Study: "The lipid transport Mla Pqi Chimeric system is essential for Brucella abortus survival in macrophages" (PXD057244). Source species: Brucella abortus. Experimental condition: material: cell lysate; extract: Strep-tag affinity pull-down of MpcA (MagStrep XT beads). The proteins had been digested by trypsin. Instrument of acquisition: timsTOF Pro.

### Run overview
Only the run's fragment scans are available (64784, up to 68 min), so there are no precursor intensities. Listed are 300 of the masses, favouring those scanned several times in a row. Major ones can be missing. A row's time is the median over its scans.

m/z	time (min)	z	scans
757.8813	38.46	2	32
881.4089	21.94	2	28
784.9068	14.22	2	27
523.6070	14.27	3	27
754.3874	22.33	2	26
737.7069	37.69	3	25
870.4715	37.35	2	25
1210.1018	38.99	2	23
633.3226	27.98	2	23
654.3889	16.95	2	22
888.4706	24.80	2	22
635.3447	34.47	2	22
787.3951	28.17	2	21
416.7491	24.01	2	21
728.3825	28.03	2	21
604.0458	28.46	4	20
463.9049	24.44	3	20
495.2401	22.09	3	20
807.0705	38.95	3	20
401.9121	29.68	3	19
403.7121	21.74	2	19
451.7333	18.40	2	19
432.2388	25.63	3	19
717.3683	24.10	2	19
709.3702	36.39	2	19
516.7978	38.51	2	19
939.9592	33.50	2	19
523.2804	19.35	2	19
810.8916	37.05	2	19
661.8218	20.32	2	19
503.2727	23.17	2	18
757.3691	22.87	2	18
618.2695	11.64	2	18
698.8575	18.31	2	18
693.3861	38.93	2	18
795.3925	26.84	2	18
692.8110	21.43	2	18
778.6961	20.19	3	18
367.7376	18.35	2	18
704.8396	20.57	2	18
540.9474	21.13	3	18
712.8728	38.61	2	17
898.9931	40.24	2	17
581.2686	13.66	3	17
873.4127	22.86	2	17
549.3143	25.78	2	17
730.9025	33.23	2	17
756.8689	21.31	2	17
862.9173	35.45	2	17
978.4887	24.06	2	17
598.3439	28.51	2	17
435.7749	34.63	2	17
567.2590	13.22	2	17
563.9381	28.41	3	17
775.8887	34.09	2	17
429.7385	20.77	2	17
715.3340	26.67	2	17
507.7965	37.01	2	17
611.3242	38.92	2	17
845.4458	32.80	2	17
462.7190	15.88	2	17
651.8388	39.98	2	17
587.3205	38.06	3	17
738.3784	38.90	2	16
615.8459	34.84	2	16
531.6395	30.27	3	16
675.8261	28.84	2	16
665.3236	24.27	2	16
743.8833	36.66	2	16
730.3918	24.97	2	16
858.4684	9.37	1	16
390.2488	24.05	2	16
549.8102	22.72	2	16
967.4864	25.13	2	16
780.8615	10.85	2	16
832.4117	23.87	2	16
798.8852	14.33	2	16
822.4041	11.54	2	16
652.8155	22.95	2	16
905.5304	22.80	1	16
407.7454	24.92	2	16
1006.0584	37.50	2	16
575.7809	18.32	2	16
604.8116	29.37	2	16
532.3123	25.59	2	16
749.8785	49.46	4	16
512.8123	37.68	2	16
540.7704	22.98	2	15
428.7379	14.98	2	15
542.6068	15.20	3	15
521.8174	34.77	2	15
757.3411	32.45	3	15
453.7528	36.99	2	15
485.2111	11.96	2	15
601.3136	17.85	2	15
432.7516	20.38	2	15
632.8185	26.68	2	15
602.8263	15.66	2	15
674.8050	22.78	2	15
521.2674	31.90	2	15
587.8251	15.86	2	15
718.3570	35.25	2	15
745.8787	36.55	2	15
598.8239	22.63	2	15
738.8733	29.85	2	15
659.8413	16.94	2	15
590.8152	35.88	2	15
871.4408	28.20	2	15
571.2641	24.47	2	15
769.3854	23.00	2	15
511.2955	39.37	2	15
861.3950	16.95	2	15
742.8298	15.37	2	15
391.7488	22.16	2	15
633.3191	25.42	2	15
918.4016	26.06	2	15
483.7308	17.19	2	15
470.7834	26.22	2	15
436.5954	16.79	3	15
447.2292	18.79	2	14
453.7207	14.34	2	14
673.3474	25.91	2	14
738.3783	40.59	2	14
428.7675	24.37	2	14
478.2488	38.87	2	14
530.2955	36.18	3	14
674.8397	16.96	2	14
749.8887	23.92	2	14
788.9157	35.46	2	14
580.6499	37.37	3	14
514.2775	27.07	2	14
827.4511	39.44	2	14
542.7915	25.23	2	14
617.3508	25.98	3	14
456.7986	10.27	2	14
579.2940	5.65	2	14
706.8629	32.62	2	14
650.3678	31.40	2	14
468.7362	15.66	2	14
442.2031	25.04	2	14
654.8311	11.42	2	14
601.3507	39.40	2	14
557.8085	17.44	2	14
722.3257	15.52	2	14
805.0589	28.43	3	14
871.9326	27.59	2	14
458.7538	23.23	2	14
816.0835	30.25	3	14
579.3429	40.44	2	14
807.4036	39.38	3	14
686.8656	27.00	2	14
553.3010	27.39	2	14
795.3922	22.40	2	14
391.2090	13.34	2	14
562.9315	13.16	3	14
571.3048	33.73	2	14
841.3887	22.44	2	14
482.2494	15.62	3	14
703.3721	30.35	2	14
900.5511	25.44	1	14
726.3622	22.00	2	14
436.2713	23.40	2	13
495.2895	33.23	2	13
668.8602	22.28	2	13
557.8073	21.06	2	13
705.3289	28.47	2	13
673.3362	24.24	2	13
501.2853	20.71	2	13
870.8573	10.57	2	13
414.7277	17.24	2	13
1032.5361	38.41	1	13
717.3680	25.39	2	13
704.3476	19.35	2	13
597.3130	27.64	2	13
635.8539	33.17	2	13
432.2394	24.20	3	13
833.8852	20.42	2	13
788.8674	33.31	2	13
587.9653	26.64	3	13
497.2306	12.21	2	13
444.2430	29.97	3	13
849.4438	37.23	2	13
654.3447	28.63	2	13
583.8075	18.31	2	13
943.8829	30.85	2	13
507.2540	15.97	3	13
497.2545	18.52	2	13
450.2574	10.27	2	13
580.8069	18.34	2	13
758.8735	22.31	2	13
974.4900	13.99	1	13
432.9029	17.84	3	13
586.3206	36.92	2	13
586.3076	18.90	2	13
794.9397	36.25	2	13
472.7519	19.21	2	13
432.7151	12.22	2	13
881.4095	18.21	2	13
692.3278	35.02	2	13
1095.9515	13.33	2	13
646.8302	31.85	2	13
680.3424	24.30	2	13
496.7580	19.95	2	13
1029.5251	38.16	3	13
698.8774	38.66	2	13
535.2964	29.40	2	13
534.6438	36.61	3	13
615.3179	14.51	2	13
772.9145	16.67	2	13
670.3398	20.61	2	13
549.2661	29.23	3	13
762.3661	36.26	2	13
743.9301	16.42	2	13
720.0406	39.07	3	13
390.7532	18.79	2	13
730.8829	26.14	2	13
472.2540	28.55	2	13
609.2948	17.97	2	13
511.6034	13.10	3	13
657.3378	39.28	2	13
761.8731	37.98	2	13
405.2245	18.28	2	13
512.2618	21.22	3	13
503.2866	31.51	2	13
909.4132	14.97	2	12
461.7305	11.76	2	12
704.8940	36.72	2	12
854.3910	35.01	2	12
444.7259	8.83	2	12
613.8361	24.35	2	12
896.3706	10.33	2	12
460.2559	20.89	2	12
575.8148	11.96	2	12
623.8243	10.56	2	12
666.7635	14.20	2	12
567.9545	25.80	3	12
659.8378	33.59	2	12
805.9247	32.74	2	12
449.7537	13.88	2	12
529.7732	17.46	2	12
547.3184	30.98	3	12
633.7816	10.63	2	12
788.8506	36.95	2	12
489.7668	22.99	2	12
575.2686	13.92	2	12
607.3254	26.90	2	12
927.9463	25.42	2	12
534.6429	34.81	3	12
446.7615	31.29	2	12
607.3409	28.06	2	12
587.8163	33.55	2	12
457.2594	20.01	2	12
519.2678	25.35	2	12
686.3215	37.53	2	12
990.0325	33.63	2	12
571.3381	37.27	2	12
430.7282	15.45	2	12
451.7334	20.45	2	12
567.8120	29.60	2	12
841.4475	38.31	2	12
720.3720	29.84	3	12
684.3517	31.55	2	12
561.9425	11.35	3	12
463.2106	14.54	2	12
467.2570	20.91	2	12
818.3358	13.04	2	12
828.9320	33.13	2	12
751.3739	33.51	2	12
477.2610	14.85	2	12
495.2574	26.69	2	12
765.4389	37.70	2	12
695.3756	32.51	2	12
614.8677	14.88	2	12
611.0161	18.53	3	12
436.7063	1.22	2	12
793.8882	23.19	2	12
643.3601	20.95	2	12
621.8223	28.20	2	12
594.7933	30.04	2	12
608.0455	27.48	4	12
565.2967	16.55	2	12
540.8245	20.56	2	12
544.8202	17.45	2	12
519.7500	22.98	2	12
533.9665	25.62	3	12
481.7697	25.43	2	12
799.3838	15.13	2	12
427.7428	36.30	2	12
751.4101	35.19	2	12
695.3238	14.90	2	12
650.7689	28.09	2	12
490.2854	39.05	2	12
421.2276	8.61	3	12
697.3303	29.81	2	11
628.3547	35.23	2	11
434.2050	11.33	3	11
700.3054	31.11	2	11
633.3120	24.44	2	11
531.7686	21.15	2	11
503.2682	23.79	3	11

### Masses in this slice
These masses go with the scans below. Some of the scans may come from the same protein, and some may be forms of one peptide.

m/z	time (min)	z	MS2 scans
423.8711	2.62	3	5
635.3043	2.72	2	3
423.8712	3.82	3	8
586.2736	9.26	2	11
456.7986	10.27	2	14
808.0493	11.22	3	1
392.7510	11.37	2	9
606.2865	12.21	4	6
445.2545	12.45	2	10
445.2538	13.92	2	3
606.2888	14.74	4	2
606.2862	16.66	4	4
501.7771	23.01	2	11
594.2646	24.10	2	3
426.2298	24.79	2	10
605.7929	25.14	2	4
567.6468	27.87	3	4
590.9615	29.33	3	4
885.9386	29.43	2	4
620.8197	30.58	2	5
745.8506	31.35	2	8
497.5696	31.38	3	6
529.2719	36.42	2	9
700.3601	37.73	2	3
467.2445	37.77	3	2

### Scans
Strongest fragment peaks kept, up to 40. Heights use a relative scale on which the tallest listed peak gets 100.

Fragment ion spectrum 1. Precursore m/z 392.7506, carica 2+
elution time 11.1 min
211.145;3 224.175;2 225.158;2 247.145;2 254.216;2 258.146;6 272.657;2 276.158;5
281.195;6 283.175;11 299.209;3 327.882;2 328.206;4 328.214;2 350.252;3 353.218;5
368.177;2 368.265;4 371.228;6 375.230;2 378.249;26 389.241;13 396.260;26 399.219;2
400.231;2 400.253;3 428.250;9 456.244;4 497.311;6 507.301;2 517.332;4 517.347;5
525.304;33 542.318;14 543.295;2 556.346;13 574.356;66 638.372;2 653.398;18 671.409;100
Peptide call: LPGKLEK
ID confidence: 99%
Competing matches: none close
Protein: Superoxide dismutase (BruAb1_0588, Q57EG8)
Annotated peaks: [(671.409, "y6"), (574.356, "y5"), (525.304, "int PGKLE"), (378.249, "b4-H2O"), (396.260, "b4"), (653.398, "y6-H2O"), (556.346, "y5-H2O"), (389.241, "y3"), (283.175, "int PGK"), (428.250, "int GKLE"), (258.146, "y2-H2O"), (371.228, "y3-H2O"), (276.158, "y2"), (517.332, "y4"), (368.265, "a4"), (299.209, "int GKL"), (211.145, "b2")]

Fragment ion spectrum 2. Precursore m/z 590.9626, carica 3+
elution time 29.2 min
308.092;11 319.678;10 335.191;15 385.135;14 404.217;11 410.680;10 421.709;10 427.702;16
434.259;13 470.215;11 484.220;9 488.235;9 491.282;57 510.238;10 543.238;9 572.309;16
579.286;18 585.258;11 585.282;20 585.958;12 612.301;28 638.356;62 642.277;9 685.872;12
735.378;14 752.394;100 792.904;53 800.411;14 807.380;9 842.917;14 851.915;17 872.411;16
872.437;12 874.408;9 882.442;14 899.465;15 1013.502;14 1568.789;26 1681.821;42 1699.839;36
Peptide call: ADTDKVQNFNFGVSTK
ID confidence: 99%
Competing matches: none close
Protein: Outer membrane protein assembly factor BamA (bamA, Q57CY5)
Annotated peaks: [(752.394, "y7"), (638.356, "y6"), (491.282, "y5"), (792.904, "y14++"), (1681.821, "y15-H2O"), (1699.839, "y15"), (612.301, "b6-H2O"), (585.282, "p-NH3+++"), (427.702, "b8-H2O++"), (872.411, "b8"), (899.465, "y8"), (335.191, "y3"), (882.442, "y8-NH3"), (1013.502, "y9"), (735.378, "y7-NH3"), (385.135, "b4-H2O"), (434.259, "y4"), (510.238, "b9++"), (319.678, "y6++")]

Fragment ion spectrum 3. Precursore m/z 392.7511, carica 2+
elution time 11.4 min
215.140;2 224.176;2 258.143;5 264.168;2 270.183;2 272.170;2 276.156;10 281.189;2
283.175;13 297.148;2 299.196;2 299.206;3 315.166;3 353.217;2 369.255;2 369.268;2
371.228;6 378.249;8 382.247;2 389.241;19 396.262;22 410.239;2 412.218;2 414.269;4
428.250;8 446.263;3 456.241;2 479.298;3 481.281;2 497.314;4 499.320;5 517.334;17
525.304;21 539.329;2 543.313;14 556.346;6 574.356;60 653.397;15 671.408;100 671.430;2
Same precursor as scan 1 and at about the same time. Shared peaks include scan 1's b4, y2, y3, y4, y5 and y6.
Peptide call: LPGKLEK
ID confidence: 99%
Competing matches: none close
Protein: Superoxide dismutase (BruAb1_0588, Q57EG8)
Annotated peaks: [(671.408, "y6"), (574.356, "y5"), (396.262, "b4"), (525.304, "int PGKLE"), (389.241, "y3"), (517.334, "y4"), (653.397, "y6-H2O"), (283.175, "int PGK"), (276.156, "y2"), (378.249, "b4-H2O"), (428.250, "int GKLE"), (371.228, "y3-H2O"), (556.346, "y5-H2O"), (258.143, "y2-H2O"), (499.320, "y4-H2O"), (299.206, "int GKL")]

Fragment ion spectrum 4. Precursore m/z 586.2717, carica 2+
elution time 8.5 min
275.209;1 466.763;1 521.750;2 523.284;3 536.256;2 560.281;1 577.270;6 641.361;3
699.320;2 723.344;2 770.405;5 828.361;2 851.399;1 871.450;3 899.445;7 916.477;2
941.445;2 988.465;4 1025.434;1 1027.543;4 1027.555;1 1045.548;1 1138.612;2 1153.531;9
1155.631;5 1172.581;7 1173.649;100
Peptide call: ETLEYHHDK
ID confidence: 90%
Competing matches: none close
Protein: Superoxide dismutase (BruAb1_0588, Q57EG8)
Annotated peaks: [(577.270, "p-H2O++"), (828.361, "y6"), (521.750, "y8++"), (699.320, "y5"), (941.445, "y7"), (536.256, "y4"), (1025.434, "b8")]

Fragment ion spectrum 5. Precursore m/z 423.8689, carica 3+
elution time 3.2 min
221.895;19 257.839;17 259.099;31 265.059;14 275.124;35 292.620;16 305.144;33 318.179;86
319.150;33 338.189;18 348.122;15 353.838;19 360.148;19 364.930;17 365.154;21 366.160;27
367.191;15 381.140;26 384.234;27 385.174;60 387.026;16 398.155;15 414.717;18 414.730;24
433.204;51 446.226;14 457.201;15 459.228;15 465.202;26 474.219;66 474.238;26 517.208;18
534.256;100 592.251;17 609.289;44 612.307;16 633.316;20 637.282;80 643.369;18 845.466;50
Peptide call: HHQAYVTN(+0.98)GNK
ID confidence: 98%
Competing matches: none close
Protein: Superoxide dismutase (BruAb1_0588, Q57EG8)
Annotated peaks: [(534.256, "y5"), (318.179, "y3"), (637.282, "b5"), (474.219, "b4"), (385.174, "b3-H2O"), (433.204, "y4"), (609.289, "a5"), (275.124, "b2"), (319.150, "b5++"), (633.316, "y6"), (457.201, "b4-NH3"), (446.226, "a4")]

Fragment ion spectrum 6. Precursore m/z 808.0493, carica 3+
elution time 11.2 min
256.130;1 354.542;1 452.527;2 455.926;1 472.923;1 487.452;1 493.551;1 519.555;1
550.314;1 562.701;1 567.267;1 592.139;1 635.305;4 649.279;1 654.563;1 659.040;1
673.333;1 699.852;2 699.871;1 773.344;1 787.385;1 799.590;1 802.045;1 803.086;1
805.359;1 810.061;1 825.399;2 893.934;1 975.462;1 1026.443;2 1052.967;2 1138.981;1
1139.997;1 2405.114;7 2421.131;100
Peptide call: ETLEYHHDKHHQAYVTN(+0.98)GNK
ID confidence: 55%
Competing matches: ETLEYHHDKHHQAYVTNGN(+0.98)K (prob. 5%)
Same sequence; the site is what is uncertain.
Protein: Superoxide dismutase (BruAb1_0588, Q57EG8), if the peptide is right
Annotated peaks (best match): [(635.305, "y11++"), (1052.967, "b17++"), (825.399, "y14++"), (773.344, "b6"), (802.045, "p-H2O+++"), (893.934, "y15++"), (975.462, "y16++"), (805.359, "b13-NH3++")]

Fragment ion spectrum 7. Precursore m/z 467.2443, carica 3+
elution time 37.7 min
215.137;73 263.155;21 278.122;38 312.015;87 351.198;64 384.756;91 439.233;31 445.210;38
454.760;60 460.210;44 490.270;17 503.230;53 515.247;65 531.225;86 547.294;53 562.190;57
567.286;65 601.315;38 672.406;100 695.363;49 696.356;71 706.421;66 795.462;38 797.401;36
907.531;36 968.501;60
Peptide call: SFEEIVKESFGK
ID confidence: 90%
Competing matches: none close
Protein: Superoxide dismutase (BruAb1_0588, Q57EG8)
Annotated peaks: [(567.286, "y5"), (351.198, "y3"), (695.363, "y6"), (907.531, "y8")]

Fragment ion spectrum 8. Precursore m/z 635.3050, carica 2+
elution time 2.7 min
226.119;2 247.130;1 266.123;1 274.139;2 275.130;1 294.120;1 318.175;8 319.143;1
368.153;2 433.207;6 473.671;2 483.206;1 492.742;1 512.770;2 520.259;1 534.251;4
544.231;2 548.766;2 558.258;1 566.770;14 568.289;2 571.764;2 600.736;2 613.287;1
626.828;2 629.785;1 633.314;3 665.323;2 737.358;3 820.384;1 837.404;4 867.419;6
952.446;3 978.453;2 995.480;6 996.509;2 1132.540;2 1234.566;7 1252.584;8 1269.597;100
The same neutral mass as scan 5, at another charge and at about the same time. Recurring here: scan 5's b2, b5++, y3, y4, y5 and y6.
Peptide call: HHQAYVTN(+0.98)GNK
ID confidence: 98%
Competing matches: none close
Protein: Superoxide dismutase (BruAb1_0588, Q57EG8)
Annotated peaks: [(1269.597, "p"), (566.770, "y10++"), (318.175, "y3"), (433.207, "y4"), (867.419, "y8"), (995.480, "y9"), (534.251, "y5"), (837.404, "b7"), (633.314, "y6"), (952.446, "b8"), (978.453, "y9-NH3"), (1132.540, "y10"), (319.143, "b5++"), (820.384, "b7-NH3"), (558.258, "y10-NH3++"), (275.130, "b2"), (247.130, "a2")]

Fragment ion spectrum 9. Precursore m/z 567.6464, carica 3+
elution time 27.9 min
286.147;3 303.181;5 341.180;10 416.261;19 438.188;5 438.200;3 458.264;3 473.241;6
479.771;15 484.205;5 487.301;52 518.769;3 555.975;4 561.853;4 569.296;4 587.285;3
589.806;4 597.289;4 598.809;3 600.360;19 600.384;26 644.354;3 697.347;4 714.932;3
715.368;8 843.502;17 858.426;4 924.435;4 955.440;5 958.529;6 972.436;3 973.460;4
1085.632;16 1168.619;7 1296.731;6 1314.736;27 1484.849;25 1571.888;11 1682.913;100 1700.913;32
Peptide call: unidentified

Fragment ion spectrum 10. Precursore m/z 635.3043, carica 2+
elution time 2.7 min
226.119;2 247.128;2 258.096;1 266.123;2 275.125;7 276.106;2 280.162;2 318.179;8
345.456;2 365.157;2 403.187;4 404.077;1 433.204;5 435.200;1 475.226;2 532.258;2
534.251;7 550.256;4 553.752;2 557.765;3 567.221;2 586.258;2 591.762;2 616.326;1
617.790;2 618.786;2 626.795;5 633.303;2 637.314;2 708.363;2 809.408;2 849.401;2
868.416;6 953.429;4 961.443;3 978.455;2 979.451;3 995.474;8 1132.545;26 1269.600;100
The same precursor as scan 8 and at about the same time. Recurring here: that scan's b2, y3, y4, y5, y9 and y10.
Peptide call: HHQAYVTN(+0.98)GNK
ID confidence: 95%
Competing matches: none close
Protein: Superoxide dismutase (BruAb1_0588, Q57EG8)
Annotated peaks: [(1269.600, "p"), (1132.545, "y10"), (318.179, "y3"), (995.474, "y9"), (534.251, "y5"), (275.125, "b2"), (626.795, "p-NH3++"), (433.204, "y4"), (403.187, "b3"), (557.765, "y10-H2O++"), (849.401, "y8-H2O"), (978.455, "y9-NH3"), (247.128, "a2")]

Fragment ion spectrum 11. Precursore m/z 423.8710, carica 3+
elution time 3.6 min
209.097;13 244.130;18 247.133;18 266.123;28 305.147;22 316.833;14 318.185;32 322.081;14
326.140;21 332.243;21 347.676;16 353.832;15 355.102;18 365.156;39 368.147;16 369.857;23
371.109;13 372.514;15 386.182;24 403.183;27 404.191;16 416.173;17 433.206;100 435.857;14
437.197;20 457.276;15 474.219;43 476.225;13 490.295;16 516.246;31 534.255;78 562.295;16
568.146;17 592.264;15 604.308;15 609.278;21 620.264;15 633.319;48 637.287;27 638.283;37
The same neutral mass as scan 10, in a different charge state. The peaks in common include scan 10's b3, y4 and y5.
Peptide call: HHQAYVTN(+0.98)GNK
ID confidence: 55%
Competing matches: HHQAYVTNGN(+0.98)K (prob. 35%)
Same sequence; the site is what is uncertain.
Protein: Superoxide dismutase (BruAb1_0588, Q57EG8)
Annotated peaks (best match): [(433.206, "y4"), (534.255, "y5"), (633.319, "y6"), (474.219, "b4"), (516.246, "y5-H2O"), (266.123, "int HQ"), (637.287, "b5"), (403.183, "b3"), (247.133, "a2"), (244.130, "y2-NH3"), (416.173, "y4-NH3"), (620.264, "b5-NH3")]

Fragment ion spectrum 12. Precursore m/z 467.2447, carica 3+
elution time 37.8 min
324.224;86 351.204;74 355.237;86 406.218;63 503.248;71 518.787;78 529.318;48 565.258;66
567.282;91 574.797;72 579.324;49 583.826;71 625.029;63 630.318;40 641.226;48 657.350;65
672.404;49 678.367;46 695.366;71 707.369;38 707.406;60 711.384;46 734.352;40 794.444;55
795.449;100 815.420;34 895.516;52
The same precursor as scan 7 and at about the same time. Recurring here: that scan's y3, y5 and y6.
Peptide call: SFEEIVKESFGK
ID confidence: 90%
Competing matches: none close
Protein: Superoxide dismutase (BruAb1_0588, Q57EG8)
Annotated peaks: [(567.282, "y5"), (518.787, "y9++"), (351.204, "y3"), (574.797, "y10-NH3++"), (695.366, "y6"), (794.444, "y7"), (815.420, "b7-H2O")]

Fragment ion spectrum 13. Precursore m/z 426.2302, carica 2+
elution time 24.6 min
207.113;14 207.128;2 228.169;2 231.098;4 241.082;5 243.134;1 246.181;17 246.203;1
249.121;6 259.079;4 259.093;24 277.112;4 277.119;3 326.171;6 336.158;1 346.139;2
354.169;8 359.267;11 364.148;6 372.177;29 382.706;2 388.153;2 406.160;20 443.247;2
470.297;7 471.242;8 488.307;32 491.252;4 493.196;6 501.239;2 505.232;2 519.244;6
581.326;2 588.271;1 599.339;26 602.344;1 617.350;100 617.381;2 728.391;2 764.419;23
Peptide call: SFEEIVK
ID confidence: 99%
Competing matches: none close
Protein: Superoxide dismutase (BruAb1_0588, Q57EG8)
Annotated peaks: [(617.350, "y5"), (488.307, "y4"), (372.177, "int EEI"), (599.339, "y5-H2O"), (259.093, "int EE"), (764.419, "y6"), (406.160, "int FEE"), (246.181, "y2"), (207.113, "a2"), (359.267, "y3"), (471.242, "int EEIV"), (470.297, "y4-H2O"), (249.121, "int FE-CO"), (364.148, "b3"), (519.244, "int FEEI"), (493.196, "b4"), (241.082, "int EE-H2O"), (231.098, "int EE-CO"), (277.119, "int FE"), (346.139, "b3-H2O"), (382.706, "y6++"), (228.169, "y2-H2O"), (388.153, "int FEE-H2O"), (336.158, "a3"), (243.134, "int EI"), (588.271, "b5-H2O")]

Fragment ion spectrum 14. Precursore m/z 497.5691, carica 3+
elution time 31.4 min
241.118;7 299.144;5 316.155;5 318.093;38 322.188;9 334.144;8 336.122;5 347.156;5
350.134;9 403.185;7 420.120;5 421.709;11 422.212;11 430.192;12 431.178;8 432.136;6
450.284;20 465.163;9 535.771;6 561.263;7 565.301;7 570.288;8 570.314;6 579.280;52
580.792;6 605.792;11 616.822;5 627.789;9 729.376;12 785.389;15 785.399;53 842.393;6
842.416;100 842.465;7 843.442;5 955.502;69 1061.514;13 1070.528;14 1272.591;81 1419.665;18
Peptide call: AFDSDLGGYDKFR
ID confidence: 99%
Competing matches: none close
Protein: Superoxide dismutase (BruAb1_0588, Q57EG8)
Annotated peaks: [(842.416, "y7"), (1272.591, "y11"), (955.502, "y8"), (785.399, "y6"), (579.280, "y10++"), (318.093, "int DSD"), (450.284, "y3"), (1419.665, "y12"), (1070.528, "y9"), (422.212, "y7++ isotope"), (421.709, "y7++"), (350.134, "int FDS"), (465.163, "int FDSD"), (322.188, "y2"), (627.789, "y11-H2O++"), (334.144, "b3"), (570.288, "y10-H2O++"), (431.178, "int DSDL"), (565.301, "y4"), (535.771, "y9++"), (336.122, "int GYD")]

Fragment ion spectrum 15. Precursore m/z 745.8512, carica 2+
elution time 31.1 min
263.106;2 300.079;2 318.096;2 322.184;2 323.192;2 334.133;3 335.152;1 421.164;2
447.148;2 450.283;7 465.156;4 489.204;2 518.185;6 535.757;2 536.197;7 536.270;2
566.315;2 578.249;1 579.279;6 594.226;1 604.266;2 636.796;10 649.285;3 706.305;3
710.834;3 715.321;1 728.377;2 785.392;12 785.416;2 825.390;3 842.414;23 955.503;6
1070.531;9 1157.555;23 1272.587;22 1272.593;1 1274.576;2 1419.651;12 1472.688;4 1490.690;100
The same neutral mass as scan 14, at another charge and at about the same time. Recurring here: that scan's y3, y6, y7, y8, y9, y10++, y11 and y12.
Peptide call: AFDSDLGGYDKFR
ID confidence: 99%
Competing matches: none close
Protein: Superoxide dismutase (BruAb1_0588, Q57EG8)
Annotated peaks: [(1490.690, "p"), (842.414, "y7"), (1157.555, "y10"), (1272.587, "y11"), (785.392, "y6"), (1419.651, "y12"), (636.796, "y11++"), (1070.531, "y9"), (450.283, "y3"), (536.197, "b5"), (518.185, "b5-H2O"), (955.503, "y8"), (579.279, "y10++"), (706.305, "b7"), (649.285, "b6"), (825.390, "y7-NH3"), (728.377, "y5"), (535.757, "y9++"), (322.184, "y2"), (421.164, "b4")]

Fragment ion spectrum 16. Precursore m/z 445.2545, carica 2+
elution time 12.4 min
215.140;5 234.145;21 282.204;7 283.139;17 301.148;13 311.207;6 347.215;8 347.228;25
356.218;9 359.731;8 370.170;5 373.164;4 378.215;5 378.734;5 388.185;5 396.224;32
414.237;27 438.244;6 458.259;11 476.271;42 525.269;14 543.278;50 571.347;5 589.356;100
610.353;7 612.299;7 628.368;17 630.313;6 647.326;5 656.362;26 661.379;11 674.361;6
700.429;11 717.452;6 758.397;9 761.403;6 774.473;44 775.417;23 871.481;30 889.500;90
Peptide call: DGKLEISK
ID confidence: 99%
Competing matches: none close
Protein: Superoxide dismutase (BruAb1_0588, Q57EG8)
Annotated peaks: [(589.356, "y5"), (889.500, "p"), (543.278, "b5"), (774.473, "y7"), (476.271, "y4"), (396.224, "b4-H2O"), (414.237, "b4"), (656.362, "b6"), (347.228, "y3"), (234.145, "y2"), (283.139, "b3-H2O"), (628.368, "a6"), (525.269, "b5-H2O"), (301.148, "b3"), (700.429, "y6-NH3"), (458.259, "y4-H2O"), (356.218, "int LEI"), (717.452, "y6"), (571.347, "y5-H2O"), (378.734, "y7-H2O++")]

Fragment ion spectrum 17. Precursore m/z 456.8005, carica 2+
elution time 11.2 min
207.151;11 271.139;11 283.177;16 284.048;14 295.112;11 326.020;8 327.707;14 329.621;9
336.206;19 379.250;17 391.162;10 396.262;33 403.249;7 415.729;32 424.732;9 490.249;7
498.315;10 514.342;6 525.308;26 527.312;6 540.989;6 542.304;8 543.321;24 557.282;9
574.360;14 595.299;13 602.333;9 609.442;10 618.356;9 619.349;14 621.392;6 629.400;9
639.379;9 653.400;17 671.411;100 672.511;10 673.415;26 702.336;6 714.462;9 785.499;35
Peptide call: KLPGKLEK
ID confidence: 85%
Competing matches: none close
Protein: Superoxide dismutase (BruAb1_0588, Q57EG8)
Annotated peaks: [(671.411, "y6"), (396.262, "b4"), (336.206, "y6++"), (653.400, "y6-H2O"), (283.177, "int PGK"), (574.360, "y5")]

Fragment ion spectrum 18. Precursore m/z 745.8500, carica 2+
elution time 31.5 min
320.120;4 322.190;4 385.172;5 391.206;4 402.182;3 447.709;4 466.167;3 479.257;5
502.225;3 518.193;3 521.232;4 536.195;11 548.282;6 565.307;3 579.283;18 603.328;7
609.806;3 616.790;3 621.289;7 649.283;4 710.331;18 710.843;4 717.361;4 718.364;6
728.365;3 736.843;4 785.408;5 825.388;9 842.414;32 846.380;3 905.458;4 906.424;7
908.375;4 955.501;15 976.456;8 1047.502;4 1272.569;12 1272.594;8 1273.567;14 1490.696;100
Same neutral mass as scan 14, in a different charge state and at about the same time. Recurring here: scan 14's y2, y4, y6, y7, y8, y10++ and y11.
Peptide call: AFDSDLGGYDKFR
ID confidence: 99%
Competing matches: none close
Protein: Superoxide dismutase (BruAb1_0588, Q57EG8)
Annotated peaks: [(1490.696, "p"), (842.414, "y7"), (710.331, "y12++"), (579.283, "y10++"), (955.501, "y8"), (536.195, "b5"), (825.388, "y7-NH3"), (1272.594, "y11"), (621.289, "a6"), (548.282, "y4-NH3"), (785.408, "y6"), (908.375, "b9-H2O"), (322.190, "y2"), (649.283, "b6"), (736.843, "p-H2O++"), (565.307, "y4"), (518.193, "b5-H2O"), (728.365, "y5")]

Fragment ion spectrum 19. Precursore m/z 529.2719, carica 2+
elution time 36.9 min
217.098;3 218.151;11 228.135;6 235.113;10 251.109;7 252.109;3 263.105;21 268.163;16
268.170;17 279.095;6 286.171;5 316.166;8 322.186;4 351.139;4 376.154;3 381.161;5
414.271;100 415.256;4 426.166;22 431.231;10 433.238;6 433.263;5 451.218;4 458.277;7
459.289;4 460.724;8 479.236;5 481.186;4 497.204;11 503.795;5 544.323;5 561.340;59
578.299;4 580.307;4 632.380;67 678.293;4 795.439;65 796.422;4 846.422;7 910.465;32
Peptide call: FDYAFPVAK
ID confidence: 99%
Competing matches: none close
Protein: Outer membrane protein assembly factor BamA (bamA, Q57CY5)
Annotated peaks: [(414.271, "y4"), (632.380, "y6"), (795.439, "y7"), (561.340, "y5"), (910.465, "y8"), (426.166, "b3"), (263.105, "b2"), (497.204, "b4"), (218.151, "y2"), (316.166, "int AFP")]

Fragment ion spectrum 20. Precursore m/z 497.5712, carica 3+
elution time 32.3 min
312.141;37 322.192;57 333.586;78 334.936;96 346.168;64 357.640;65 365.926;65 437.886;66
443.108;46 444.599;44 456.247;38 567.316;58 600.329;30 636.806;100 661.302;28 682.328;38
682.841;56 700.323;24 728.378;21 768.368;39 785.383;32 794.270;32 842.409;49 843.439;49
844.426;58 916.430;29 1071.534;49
Same neutral mass as scan 15, at another charge. The peaks in common include that scan's y2, y5, y6, y7 and y11++.
Peptide call: AFDSDLGGYDKFR
ID confidence: 90%
Competing matches: none close
Protein: Superoxide dismutase (BruAb1_0588, Q57EG8)
Annotated peaks: [(636.806, "y11++"), (322.192, "y2"), (842.409, "y7"), (768.368, "y6-NH3"), (785.383, "y6"), (728.378, "y5")]

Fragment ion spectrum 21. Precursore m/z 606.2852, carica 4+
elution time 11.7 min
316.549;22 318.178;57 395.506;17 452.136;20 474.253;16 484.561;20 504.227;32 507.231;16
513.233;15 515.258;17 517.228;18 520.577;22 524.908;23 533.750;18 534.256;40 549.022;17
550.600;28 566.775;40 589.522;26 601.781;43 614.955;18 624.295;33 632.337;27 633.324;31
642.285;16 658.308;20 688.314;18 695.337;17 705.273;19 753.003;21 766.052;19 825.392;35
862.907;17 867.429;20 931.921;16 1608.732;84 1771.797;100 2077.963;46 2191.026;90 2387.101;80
Against scan 8, this peptide measures about 1152.52 Da heavier. The peaks in common include scan 8's y3, y5, y6, y8 and y10++.
Peptide call: ETLEYHHDKHHQAYVTN(+0.98)GNK
ID confidence: 85%
Competing matches: none close
Protein: Superoxide dismutase (BruAb1_0588, Q57EG8)
Annotated peaks: [(1771.797, "b14-H2O"), (1608.732, "b13-H2O"), (318.178, "y3"), (601.781, "p-H2O++++"), (534.256, "y5"), (566.775, "y10++"), (825.392, "y14++"), (633.324, "y6"), (550.600, "y14+++"), (867.429, "y8"), (517.228, "y5-NH3")]

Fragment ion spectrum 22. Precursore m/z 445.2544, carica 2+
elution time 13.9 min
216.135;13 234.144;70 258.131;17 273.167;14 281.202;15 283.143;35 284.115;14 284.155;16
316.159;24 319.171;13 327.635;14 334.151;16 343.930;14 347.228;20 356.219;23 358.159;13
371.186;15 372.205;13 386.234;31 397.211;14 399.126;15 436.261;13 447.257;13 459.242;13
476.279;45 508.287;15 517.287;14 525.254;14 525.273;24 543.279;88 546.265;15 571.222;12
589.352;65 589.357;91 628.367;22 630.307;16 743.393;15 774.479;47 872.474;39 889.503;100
Same precursor as scan 16. Shared peaks include scan 16's b5, y2, y3, y4, y5 and y7.
Peptide call: DGKLEISK
ID confidence: 99%
Competing matches: none close
Protein: Superoxide dismutase (BruAb1_0588, Q57EG8)
Annotated peaks: [(889.503, "p"), (589.357, "y5"), (543.279, "b5"), (234.144, "y2"), (774.479, "y7"), (476.279, "y4"), (283.143, "b3-H2O"), (525.273, "b5-H2O"), (356.219, "int LEI"), (347.228, "y3"), (743.393, "b7"), (397.211, "b4-NH3"), (216.135, "y2-H2O"), (459.242, "y4-NH3"), (372.205, "b7++")]

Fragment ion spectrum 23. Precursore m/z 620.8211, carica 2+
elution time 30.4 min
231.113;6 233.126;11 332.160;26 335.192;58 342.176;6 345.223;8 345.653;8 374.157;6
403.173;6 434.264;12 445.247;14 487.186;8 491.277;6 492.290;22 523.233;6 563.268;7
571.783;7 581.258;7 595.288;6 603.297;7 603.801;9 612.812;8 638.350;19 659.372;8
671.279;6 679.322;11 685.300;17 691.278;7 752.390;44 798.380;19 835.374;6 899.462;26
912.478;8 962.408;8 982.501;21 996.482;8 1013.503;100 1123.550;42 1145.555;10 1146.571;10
Compared with scan 2, the neutral mass is about 530.24 Da lighter. Recurring here: that scan's y3, y4, y5, y6, y7, y8 and y9. Moved by the same mass: scan 2's b8 to 342.176 (b3 here).
Peptide call: VQNFNFGVSTK
ID confidence: 99%
Competing matches: none close
Protein: Outer membrane protein assembly factor BamA (bamA, Q57CY5)
Annotated peaks: [(1013.503, "y9"), (335.192, "y3"), (752.390, "y7"), (1123.550, "y10-H2O"), (899.462, "y8"), (638.350, "y6"), (434.264, "y4"), (996.482, "y9-NH3"), (523.233, "int NFNF"), (491.277, "y5"), (342.176, "b3")]

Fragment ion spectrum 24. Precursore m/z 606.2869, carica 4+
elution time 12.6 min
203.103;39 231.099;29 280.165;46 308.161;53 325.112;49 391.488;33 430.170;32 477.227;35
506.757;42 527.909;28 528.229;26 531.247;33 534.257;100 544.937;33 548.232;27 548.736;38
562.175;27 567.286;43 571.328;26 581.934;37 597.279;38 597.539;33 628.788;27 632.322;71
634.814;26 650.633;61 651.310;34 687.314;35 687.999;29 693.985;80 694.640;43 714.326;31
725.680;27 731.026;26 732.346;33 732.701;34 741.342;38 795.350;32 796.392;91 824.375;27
Peptide call: ETLEYHHDKHHQAYVTN(+0.98)GNK
ID confidence: 40%
Competing matches: ETLEYHHDKHHQAYVTNGN(+0.98)K (prob. 10%)
Same sequence; the site is what is uncertain.
Protein: Superoxide dismutase (BruAb1_0588, Q57EG8), if the peptide is right
Annotated peaks (best match): [(534.257, "y5"), (796.392, "y7"), (650.633, "y16+++"), (308.161, "y6-H2O++"), (203.103, "a2"), (597.279, "b14+++"), (714.326, "b11++"), (231.099, "b2")]

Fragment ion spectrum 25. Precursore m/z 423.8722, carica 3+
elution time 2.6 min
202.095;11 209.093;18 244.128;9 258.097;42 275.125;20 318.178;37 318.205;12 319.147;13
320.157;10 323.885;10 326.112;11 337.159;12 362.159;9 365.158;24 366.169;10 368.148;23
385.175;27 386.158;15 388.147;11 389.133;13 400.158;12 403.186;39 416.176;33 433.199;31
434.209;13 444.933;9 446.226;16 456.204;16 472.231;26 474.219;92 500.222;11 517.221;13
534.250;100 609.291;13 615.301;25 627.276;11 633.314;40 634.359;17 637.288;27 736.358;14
The same neutral mass as scan 8, in a different charge state and at about the same time. The peaks in common include that scan's b2, b5++, y3, y4, y5 and y6.
Peptide call: HHQAYVTN(+0.98)GNK
ID confidence: 95%
Competing matches: none close
Protein: Superoxide dismutase (BruAb1_0588, Q57EG8)
Annotated peaks: [(534.250, "y5"), (474.219, "b4"), (633.314, "y6"), (403.186, "b3"), (318.178, "y3"), (416.176, "y4-NH3"), (433.199, "y4"), (637.288, "b5"), (385.175, "b3-H2O"), (615.301, "y6-H2O"), (275.125, "b2"), (446.226, "a4"), (456.204, "b4-H2O"), (386.158, "b3-NH3"), (736.358, "b6"), (517.221, "y5-NH3"), (434.209, "y8++"), (319.147, "b5++"), (609.291, "a5"), (337.159, "int HQA"), (388.147, "int TN(+0.98)GN"), (202.095, "b3++"), (500.222, "int HQAY"), (244.128, "y2-NH3")]

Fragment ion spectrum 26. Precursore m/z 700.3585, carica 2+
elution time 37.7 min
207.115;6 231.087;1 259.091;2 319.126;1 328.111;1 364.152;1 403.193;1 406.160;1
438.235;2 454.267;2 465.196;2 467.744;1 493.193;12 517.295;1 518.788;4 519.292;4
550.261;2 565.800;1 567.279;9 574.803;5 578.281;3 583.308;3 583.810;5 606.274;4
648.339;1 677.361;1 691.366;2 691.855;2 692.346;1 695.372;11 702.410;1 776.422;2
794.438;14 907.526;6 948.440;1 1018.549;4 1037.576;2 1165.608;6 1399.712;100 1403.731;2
Same neutral mass as scan 7, in a different charge state and at about the same time. Recurring here: scan 7's y5, y6 and y8.
Peptide call: SFEEIVKESFGK
ID confidence: 99%
Competing matches: none close
Protein: Superoxide dismutase (BruAb1_0588, Q57EG8)
Annotated peaks: [(1399.712, "p"), (794.438, "y7"), (493.193, "b4"), (695.372, "y6"), (567.279, "y5"), (907.526, "y8"), (1165.608, "y10"), (207.115, "a2"), (574.803, "y10-NH3++"), (519.292, "y9++ isotope"), (1018.549, "y9-H2O"), (518.788, "y9++"), (606.274, "b5"), (583.308, "y10++"), (578.281, "a5"), (454.267, "y8++"), (465.196, "a4"), (259.091, "int EE"), (438.235, "y4"), (691.855, "p-NH3++"), (776.422, "y7-H2O"), (406.160, "int FEE"), (677.361, "y6-H2O"), (364.152, "b3")]

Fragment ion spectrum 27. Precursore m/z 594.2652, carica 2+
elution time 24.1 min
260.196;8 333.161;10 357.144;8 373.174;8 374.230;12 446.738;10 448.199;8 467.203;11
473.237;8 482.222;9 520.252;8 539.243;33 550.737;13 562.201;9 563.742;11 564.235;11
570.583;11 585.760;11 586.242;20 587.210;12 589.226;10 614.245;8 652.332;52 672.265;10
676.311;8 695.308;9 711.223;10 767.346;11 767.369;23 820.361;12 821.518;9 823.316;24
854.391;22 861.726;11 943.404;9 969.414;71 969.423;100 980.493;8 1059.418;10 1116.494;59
Relative to scan 18, the neutral mass is about 303.17 Da lighter. Moved by the same mass: scan 18's y7 to 539.243 (y5 here), y8 to 652.332 (y6 here), y11 to 969.414 (y9 here).
Peptide call: AFDSDLGGYDK
ID confidence: 99%
Competing matches: none close
Protein: Superoxide dismutase (BruAb1_0588, Q57EG8)
Annotated peaks: [(969.414, "y9"), (1116.494, "y10"), (652.332, "y6"), (539.243, "y5"), (854.391, "y8"), (585.760, "p-NH3++"), (767.346, "y7"), (482.222, "y4")]

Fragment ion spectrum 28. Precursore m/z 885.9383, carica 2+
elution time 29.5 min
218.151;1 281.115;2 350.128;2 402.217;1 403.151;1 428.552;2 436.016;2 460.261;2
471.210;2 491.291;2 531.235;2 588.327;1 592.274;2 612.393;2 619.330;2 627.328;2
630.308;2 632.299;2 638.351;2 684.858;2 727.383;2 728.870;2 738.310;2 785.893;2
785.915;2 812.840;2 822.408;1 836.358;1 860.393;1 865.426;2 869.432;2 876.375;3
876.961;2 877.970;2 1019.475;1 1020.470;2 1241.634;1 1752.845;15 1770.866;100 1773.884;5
Peptide call: ADTDKVQNFNFGVSTK
ID confidence: 90%
Competing matches: none close
Protein: Outer membrane protein assembly factor BamA (bamA, Q57CY5)
Annotated peaks: [(1770.866, "p"), (630.308, "b6"), (638.351, "y6"), (684.858, "y12++"), (531.235, "b5"), (1020.470, "b9 isotope"), (491.291, "y5"), (1019.475, "b9"), (403.151, "b4")]

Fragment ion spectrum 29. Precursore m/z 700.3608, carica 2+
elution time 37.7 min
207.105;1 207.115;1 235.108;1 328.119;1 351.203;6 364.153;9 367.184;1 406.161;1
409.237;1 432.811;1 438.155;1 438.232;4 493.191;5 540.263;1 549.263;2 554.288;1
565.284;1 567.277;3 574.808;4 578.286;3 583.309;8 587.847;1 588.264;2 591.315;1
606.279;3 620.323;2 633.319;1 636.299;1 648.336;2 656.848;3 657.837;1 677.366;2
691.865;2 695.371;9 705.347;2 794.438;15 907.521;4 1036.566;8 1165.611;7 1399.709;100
The same neutral mass as scan 7, in a different charge state and at about the same time. Shared peaks include scan 7's y3, y5, y6 and y8.
Peptide call: SFEEIVKESFGK
ID confidence: 99%
Competing matches: none close
Protein: Superoxide dismutase (BruAb1_0588, Q57EG8)
Annotated peaks: [(1399.709, "p"), (794.438, "y7"), (695.371, "y6"), (364.153, "b3"), (1036.566, "y9"), (583.309, "y10++"), (1165.611, "y10"), (351.203, "y3"), (493.191, "b4"), (907.521, "y8"), (438.232, "y4"), (656.848, "y11++"), (567.277, "y5"), (578.286, "a5"), (606.279, "b5"), (677.366, "y6-H2O"), (648.336, "y11-NH3++"), (705.347, "b6"), (549.263, "y5-H2O"), (588.264, "b5-H2O"), (406.161, "int FEE"), (207.115, "a2"), (235.108, "b2")]

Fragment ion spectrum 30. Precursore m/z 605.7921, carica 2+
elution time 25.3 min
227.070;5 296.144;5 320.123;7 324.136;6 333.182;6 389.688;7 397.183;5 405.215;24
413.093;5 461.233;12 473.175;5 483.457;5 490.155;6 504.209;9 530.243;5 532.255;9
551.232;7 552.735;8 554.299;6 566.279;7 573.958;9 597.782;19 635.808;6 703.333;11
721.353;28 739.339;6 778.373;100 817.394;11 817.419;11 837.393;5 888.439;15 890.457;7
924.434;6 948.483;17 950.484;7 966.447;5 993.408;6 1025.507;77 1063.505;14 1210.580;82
Peptide call: FN(+0.98)GIGPYQDAK
ID confidence: 99%
Competing matches: none close
Protein: Outer membrane protein assembly factor BamA (bamA, Q57CY5)
Annotated peaks: [(778.373, "y7"), (1210.580, "p"), (721.353, "y6"), (948.483, "y9"), (1063.505, "y10"), (461.233, "y4"), (703.333, "y6-H2O"), (504.209, "int PYQD"), (532.255, "y10++"), (389.688, "y7++"), (320.123, "b3"), (333.182, "y3")]

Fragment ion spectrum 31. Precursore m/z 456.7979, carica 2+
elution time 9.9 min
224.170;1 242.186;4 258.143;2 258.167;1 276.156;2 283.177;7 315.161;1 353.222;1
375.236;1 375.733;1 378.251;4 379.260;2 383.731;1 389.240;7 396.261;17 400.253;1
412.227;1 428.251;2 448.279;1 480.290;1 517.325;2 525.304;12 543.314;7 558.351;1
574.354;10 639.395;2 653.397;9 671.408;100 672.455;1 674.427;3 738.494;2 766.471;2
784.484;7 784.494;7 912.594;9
Same precursor as scan 17. Recurring here: that scan's b4, y5 and y6.
Peptide call: KLPGKLEK
ID confidence: 99%
Competing matches: none close
Protein: Superoxide dismutase (BruAb1_0588, Q57EG8)
Annotated peaks: [(671.408, "y6"), (396.261, "b4"), (525.304, "int PGKLE"), (574.354, "y5"), (653.397, "y6-H2O"), (784.494, "y7"), (389.240, "y3"), (283.177, "int PGK"), (378.251, "b4-H2O"), (242.186, "b2"), (276.156, "y2"), (258.143, "y2-H2O"), (766.471, "b7"), (428.251, "int GKLE"), (375.236, "b7-NH3++"), (448.279, "p-NH3++")]

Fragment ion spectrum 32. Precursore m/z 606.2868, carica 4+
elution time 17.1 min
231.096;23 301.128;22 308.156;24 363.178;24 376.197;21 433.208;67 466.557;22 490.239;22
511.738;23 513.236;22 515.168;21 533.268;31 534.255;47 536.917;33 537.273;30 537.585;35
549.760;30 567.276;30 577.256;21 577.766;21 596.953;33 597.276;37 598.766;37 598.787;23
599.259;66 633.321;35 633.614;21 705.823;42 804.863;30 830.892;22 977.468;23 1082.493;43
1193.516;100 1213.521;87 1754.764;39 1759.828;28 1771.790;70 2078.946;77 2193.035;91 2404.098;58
Against scan 8, this peptide measures about 1152.52 Da heavier. Shared peaks include scan 8's y4, y5 and y6.
Peptide call: ETLEYHHDKHHQAYVTN(+0.98)GNK
ID confidence: 65%
Competing matches: ETLEYHHDKHHQAYVTNGN(+0.98)K (prob. 20%)
Same sequence; the site is what is uncertain.
Protein: Superoxide dismutase (BruAb1_0588, Q57EG8)
Annotated peaks (best match): [(2078.946, "y17"), (1771.790, "b14-H2O"), (433.208, "y4"), (534.255, "y5"), (705.823, "b11-NH3++"), (597.276, "b14+++"), (633.321, "y6"), (804.863, "b13-H2O++"), (308.156, "y6-H2O++"), (231.096, "b2"), (977.468, "y9-H2O"), (577.256, "b9++")]

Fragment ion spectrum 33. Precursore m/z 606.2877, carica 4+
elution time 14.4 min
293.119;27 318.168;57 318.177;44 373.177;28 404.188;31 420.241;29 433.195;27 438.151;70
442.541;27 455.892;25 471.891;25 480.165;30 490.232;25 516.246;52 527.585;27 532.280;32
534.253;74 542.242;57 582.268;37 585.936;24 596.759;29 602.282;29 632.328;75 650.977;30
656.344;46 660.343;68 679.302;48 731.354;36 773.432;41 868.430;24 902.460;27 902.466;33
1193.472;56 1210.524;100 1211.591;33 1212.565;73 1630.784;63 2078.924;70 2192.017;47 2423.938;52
Peptide call: no reliable match

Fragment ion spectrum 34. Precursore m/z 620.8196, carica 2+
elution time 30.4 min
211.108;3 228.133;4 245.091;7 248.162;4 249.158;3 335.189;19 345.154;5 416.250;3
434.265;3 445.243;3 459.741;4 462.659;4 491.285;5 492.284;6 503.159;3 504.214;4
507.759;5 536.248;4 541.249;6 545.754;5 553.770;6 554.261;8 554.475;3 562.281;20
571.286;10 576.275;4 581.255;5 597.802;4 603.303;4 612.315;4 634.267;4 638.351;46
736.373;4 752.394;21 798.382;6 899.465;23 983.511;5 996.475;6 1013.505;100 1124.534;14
Same precursor as scan 23 and at about the same time. Recurring here: that scan's y3, y4, y5, y6, y7, y8 and y9.
Peptide call: VQNFNFGVSTK
ID confidence: 99%
Competing matches: none close
Protein: Outer membrane protein assembly factor BamA (bamA, Q57CY5)
Annotated peaks: [(1013.505, "y9"), (638.351, "y6"), (899.465, "y8"), (752.394, "y7"), (562.281, "y10-H2O++"), (335.189, "y3"), (1124.534, "y10-NH3"), (571.286, "y10++"), (996.475, "y9-NH3"), (491.285, "y5"), (228.133, "b2"), (612.315, "p-NH3++"), (248.162, "y2"), (416.250, "y4-H2O"), (434.265, "y4"), (211.108, "b2-NH3")]

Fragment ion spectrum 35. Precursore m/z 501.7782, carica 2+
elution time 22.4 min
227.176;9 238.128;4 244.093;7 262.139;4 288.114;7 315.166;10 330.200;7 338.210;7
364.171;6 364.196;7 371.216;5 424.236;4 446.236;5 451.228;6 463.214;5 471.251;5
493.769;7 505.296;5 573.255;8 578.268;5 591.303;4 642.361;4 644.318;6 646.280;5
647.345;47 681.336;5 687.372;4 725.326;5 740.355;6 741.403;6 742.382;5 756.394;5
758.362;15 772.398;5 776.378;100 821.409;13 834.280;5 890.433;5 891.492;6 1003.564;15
Peptide call: LLEGSGLEGK
ID confidence: 60%
Competing matches: none close
Protein: Superoxide dismutase (BruAb1_0588, Q57EG8), if the peptide is right
Annotated peaks: [(776.378, "y8"), (647.345, "y7"), (758.362, "y8-H2O"), (315.166, "y3-H2O"), (227.176, "b2"), (338.210, "b3-H2O")]

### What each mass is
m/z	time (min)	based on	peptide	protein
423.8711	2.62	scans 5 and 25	HHQAYVTN(+0.98)GNK	Superoxide dismutase (Q57EG8)
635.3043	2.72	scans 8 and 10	HHQAYVTN(+0.98)GNK	Superoxide dismutase (Q57EG8)
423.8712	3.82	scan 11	HHQAYVTN(+0.98)GNK (site uncertain)	Superoxide dismutase (Q57EG8)
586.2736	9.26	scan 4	ETLEYHHDK	Superoxide dismutase (Q57EG8)
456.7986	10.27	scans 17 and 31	KLPGKLEK	Superoxide dismutase (Q57EG8)
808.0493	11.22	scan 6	ETLEYHHDKHHQAYVTN(+0.98)GNK (uncertain)	Superoxide dismutase (Q57EG8), if the peptide is right
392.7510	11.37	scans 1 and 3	LPGKLEK	Superoxide dismutase (Q57EG8)
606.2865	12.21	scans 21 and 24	ETLEYHHDKHHQAYVTN(+0.98)GNK	Superoxide dismutase (Q57EG8)
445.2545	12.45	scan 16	DGKLEISK	Superoxide dismutase (Q57EG8)
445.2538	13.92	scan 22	DGKLEISK	Superoxide dismutase (Q57EG8)
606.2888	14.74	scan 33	no label	-
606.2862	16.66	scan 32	ETLEYHHDKHHQAYVTN(+0.98)GNK (site uncertain)	Superoxide dismutase (Q57EG8)
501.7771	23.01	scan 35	LLEGSGLEGK (uncertain)	Superoxide dismutase (Q57EG8), if the peptide is right
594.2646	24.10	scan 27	AFDSDLGGYDK	Superoxide dismutase (Q57EG8)
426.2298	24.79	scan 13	SFEEIVK	Superoxide dismutase (Q57EG8)
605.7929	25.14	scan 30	FN(+0.98)GIGPYQDAK	bamA
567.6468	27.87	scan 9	no label	-
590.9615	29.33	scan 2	ADTDKVQNFNFGVSTK	bamA
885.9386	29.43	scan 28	ADTDKVQNFNFGVSTK	bamA
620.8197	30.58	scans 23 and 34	VQNFNFGVSTK	bamA
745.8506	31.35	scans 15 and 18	AFDSDLGGYDKFR	Superoxide dismutase (Q57EG8)
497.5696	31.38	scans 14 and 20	AFDSDLGGYDKFR	Superoxide dismutase (Q57EG8)
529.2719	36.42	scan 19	FDYAFPVAK	bamA
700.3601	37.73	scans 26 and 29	SFEEIVKESFGK	Superoxide dismutase (Q57EG8)
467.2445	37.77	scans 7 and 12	SFEEIVKESFGK	Superoxide dismutase (Q57EG8)

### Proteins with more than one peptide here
- Scans 1, 3, 4, 5, 7, 8, 10, 11, 12, 13, 14, 15, 16, 17, 18, 20, 21, 22, 25, 26, 27, 29, 31 and 32: 10 peptides of Superoxide dismutase (BruAb1_0588, Q57EG8). These scans cover residues 22-41, 52-63, 92-112 and 134-141 of its 199 residues. Scans 6, 24 and 35 may belong here too.
- Scans 2, 19, 23, 28, 30 and 34: 4 peptides of Outer membrane protein assembly factor BamA (bamA, Q57CY5). These scans cover residues 669-679 and 756-780 of its 781 residues.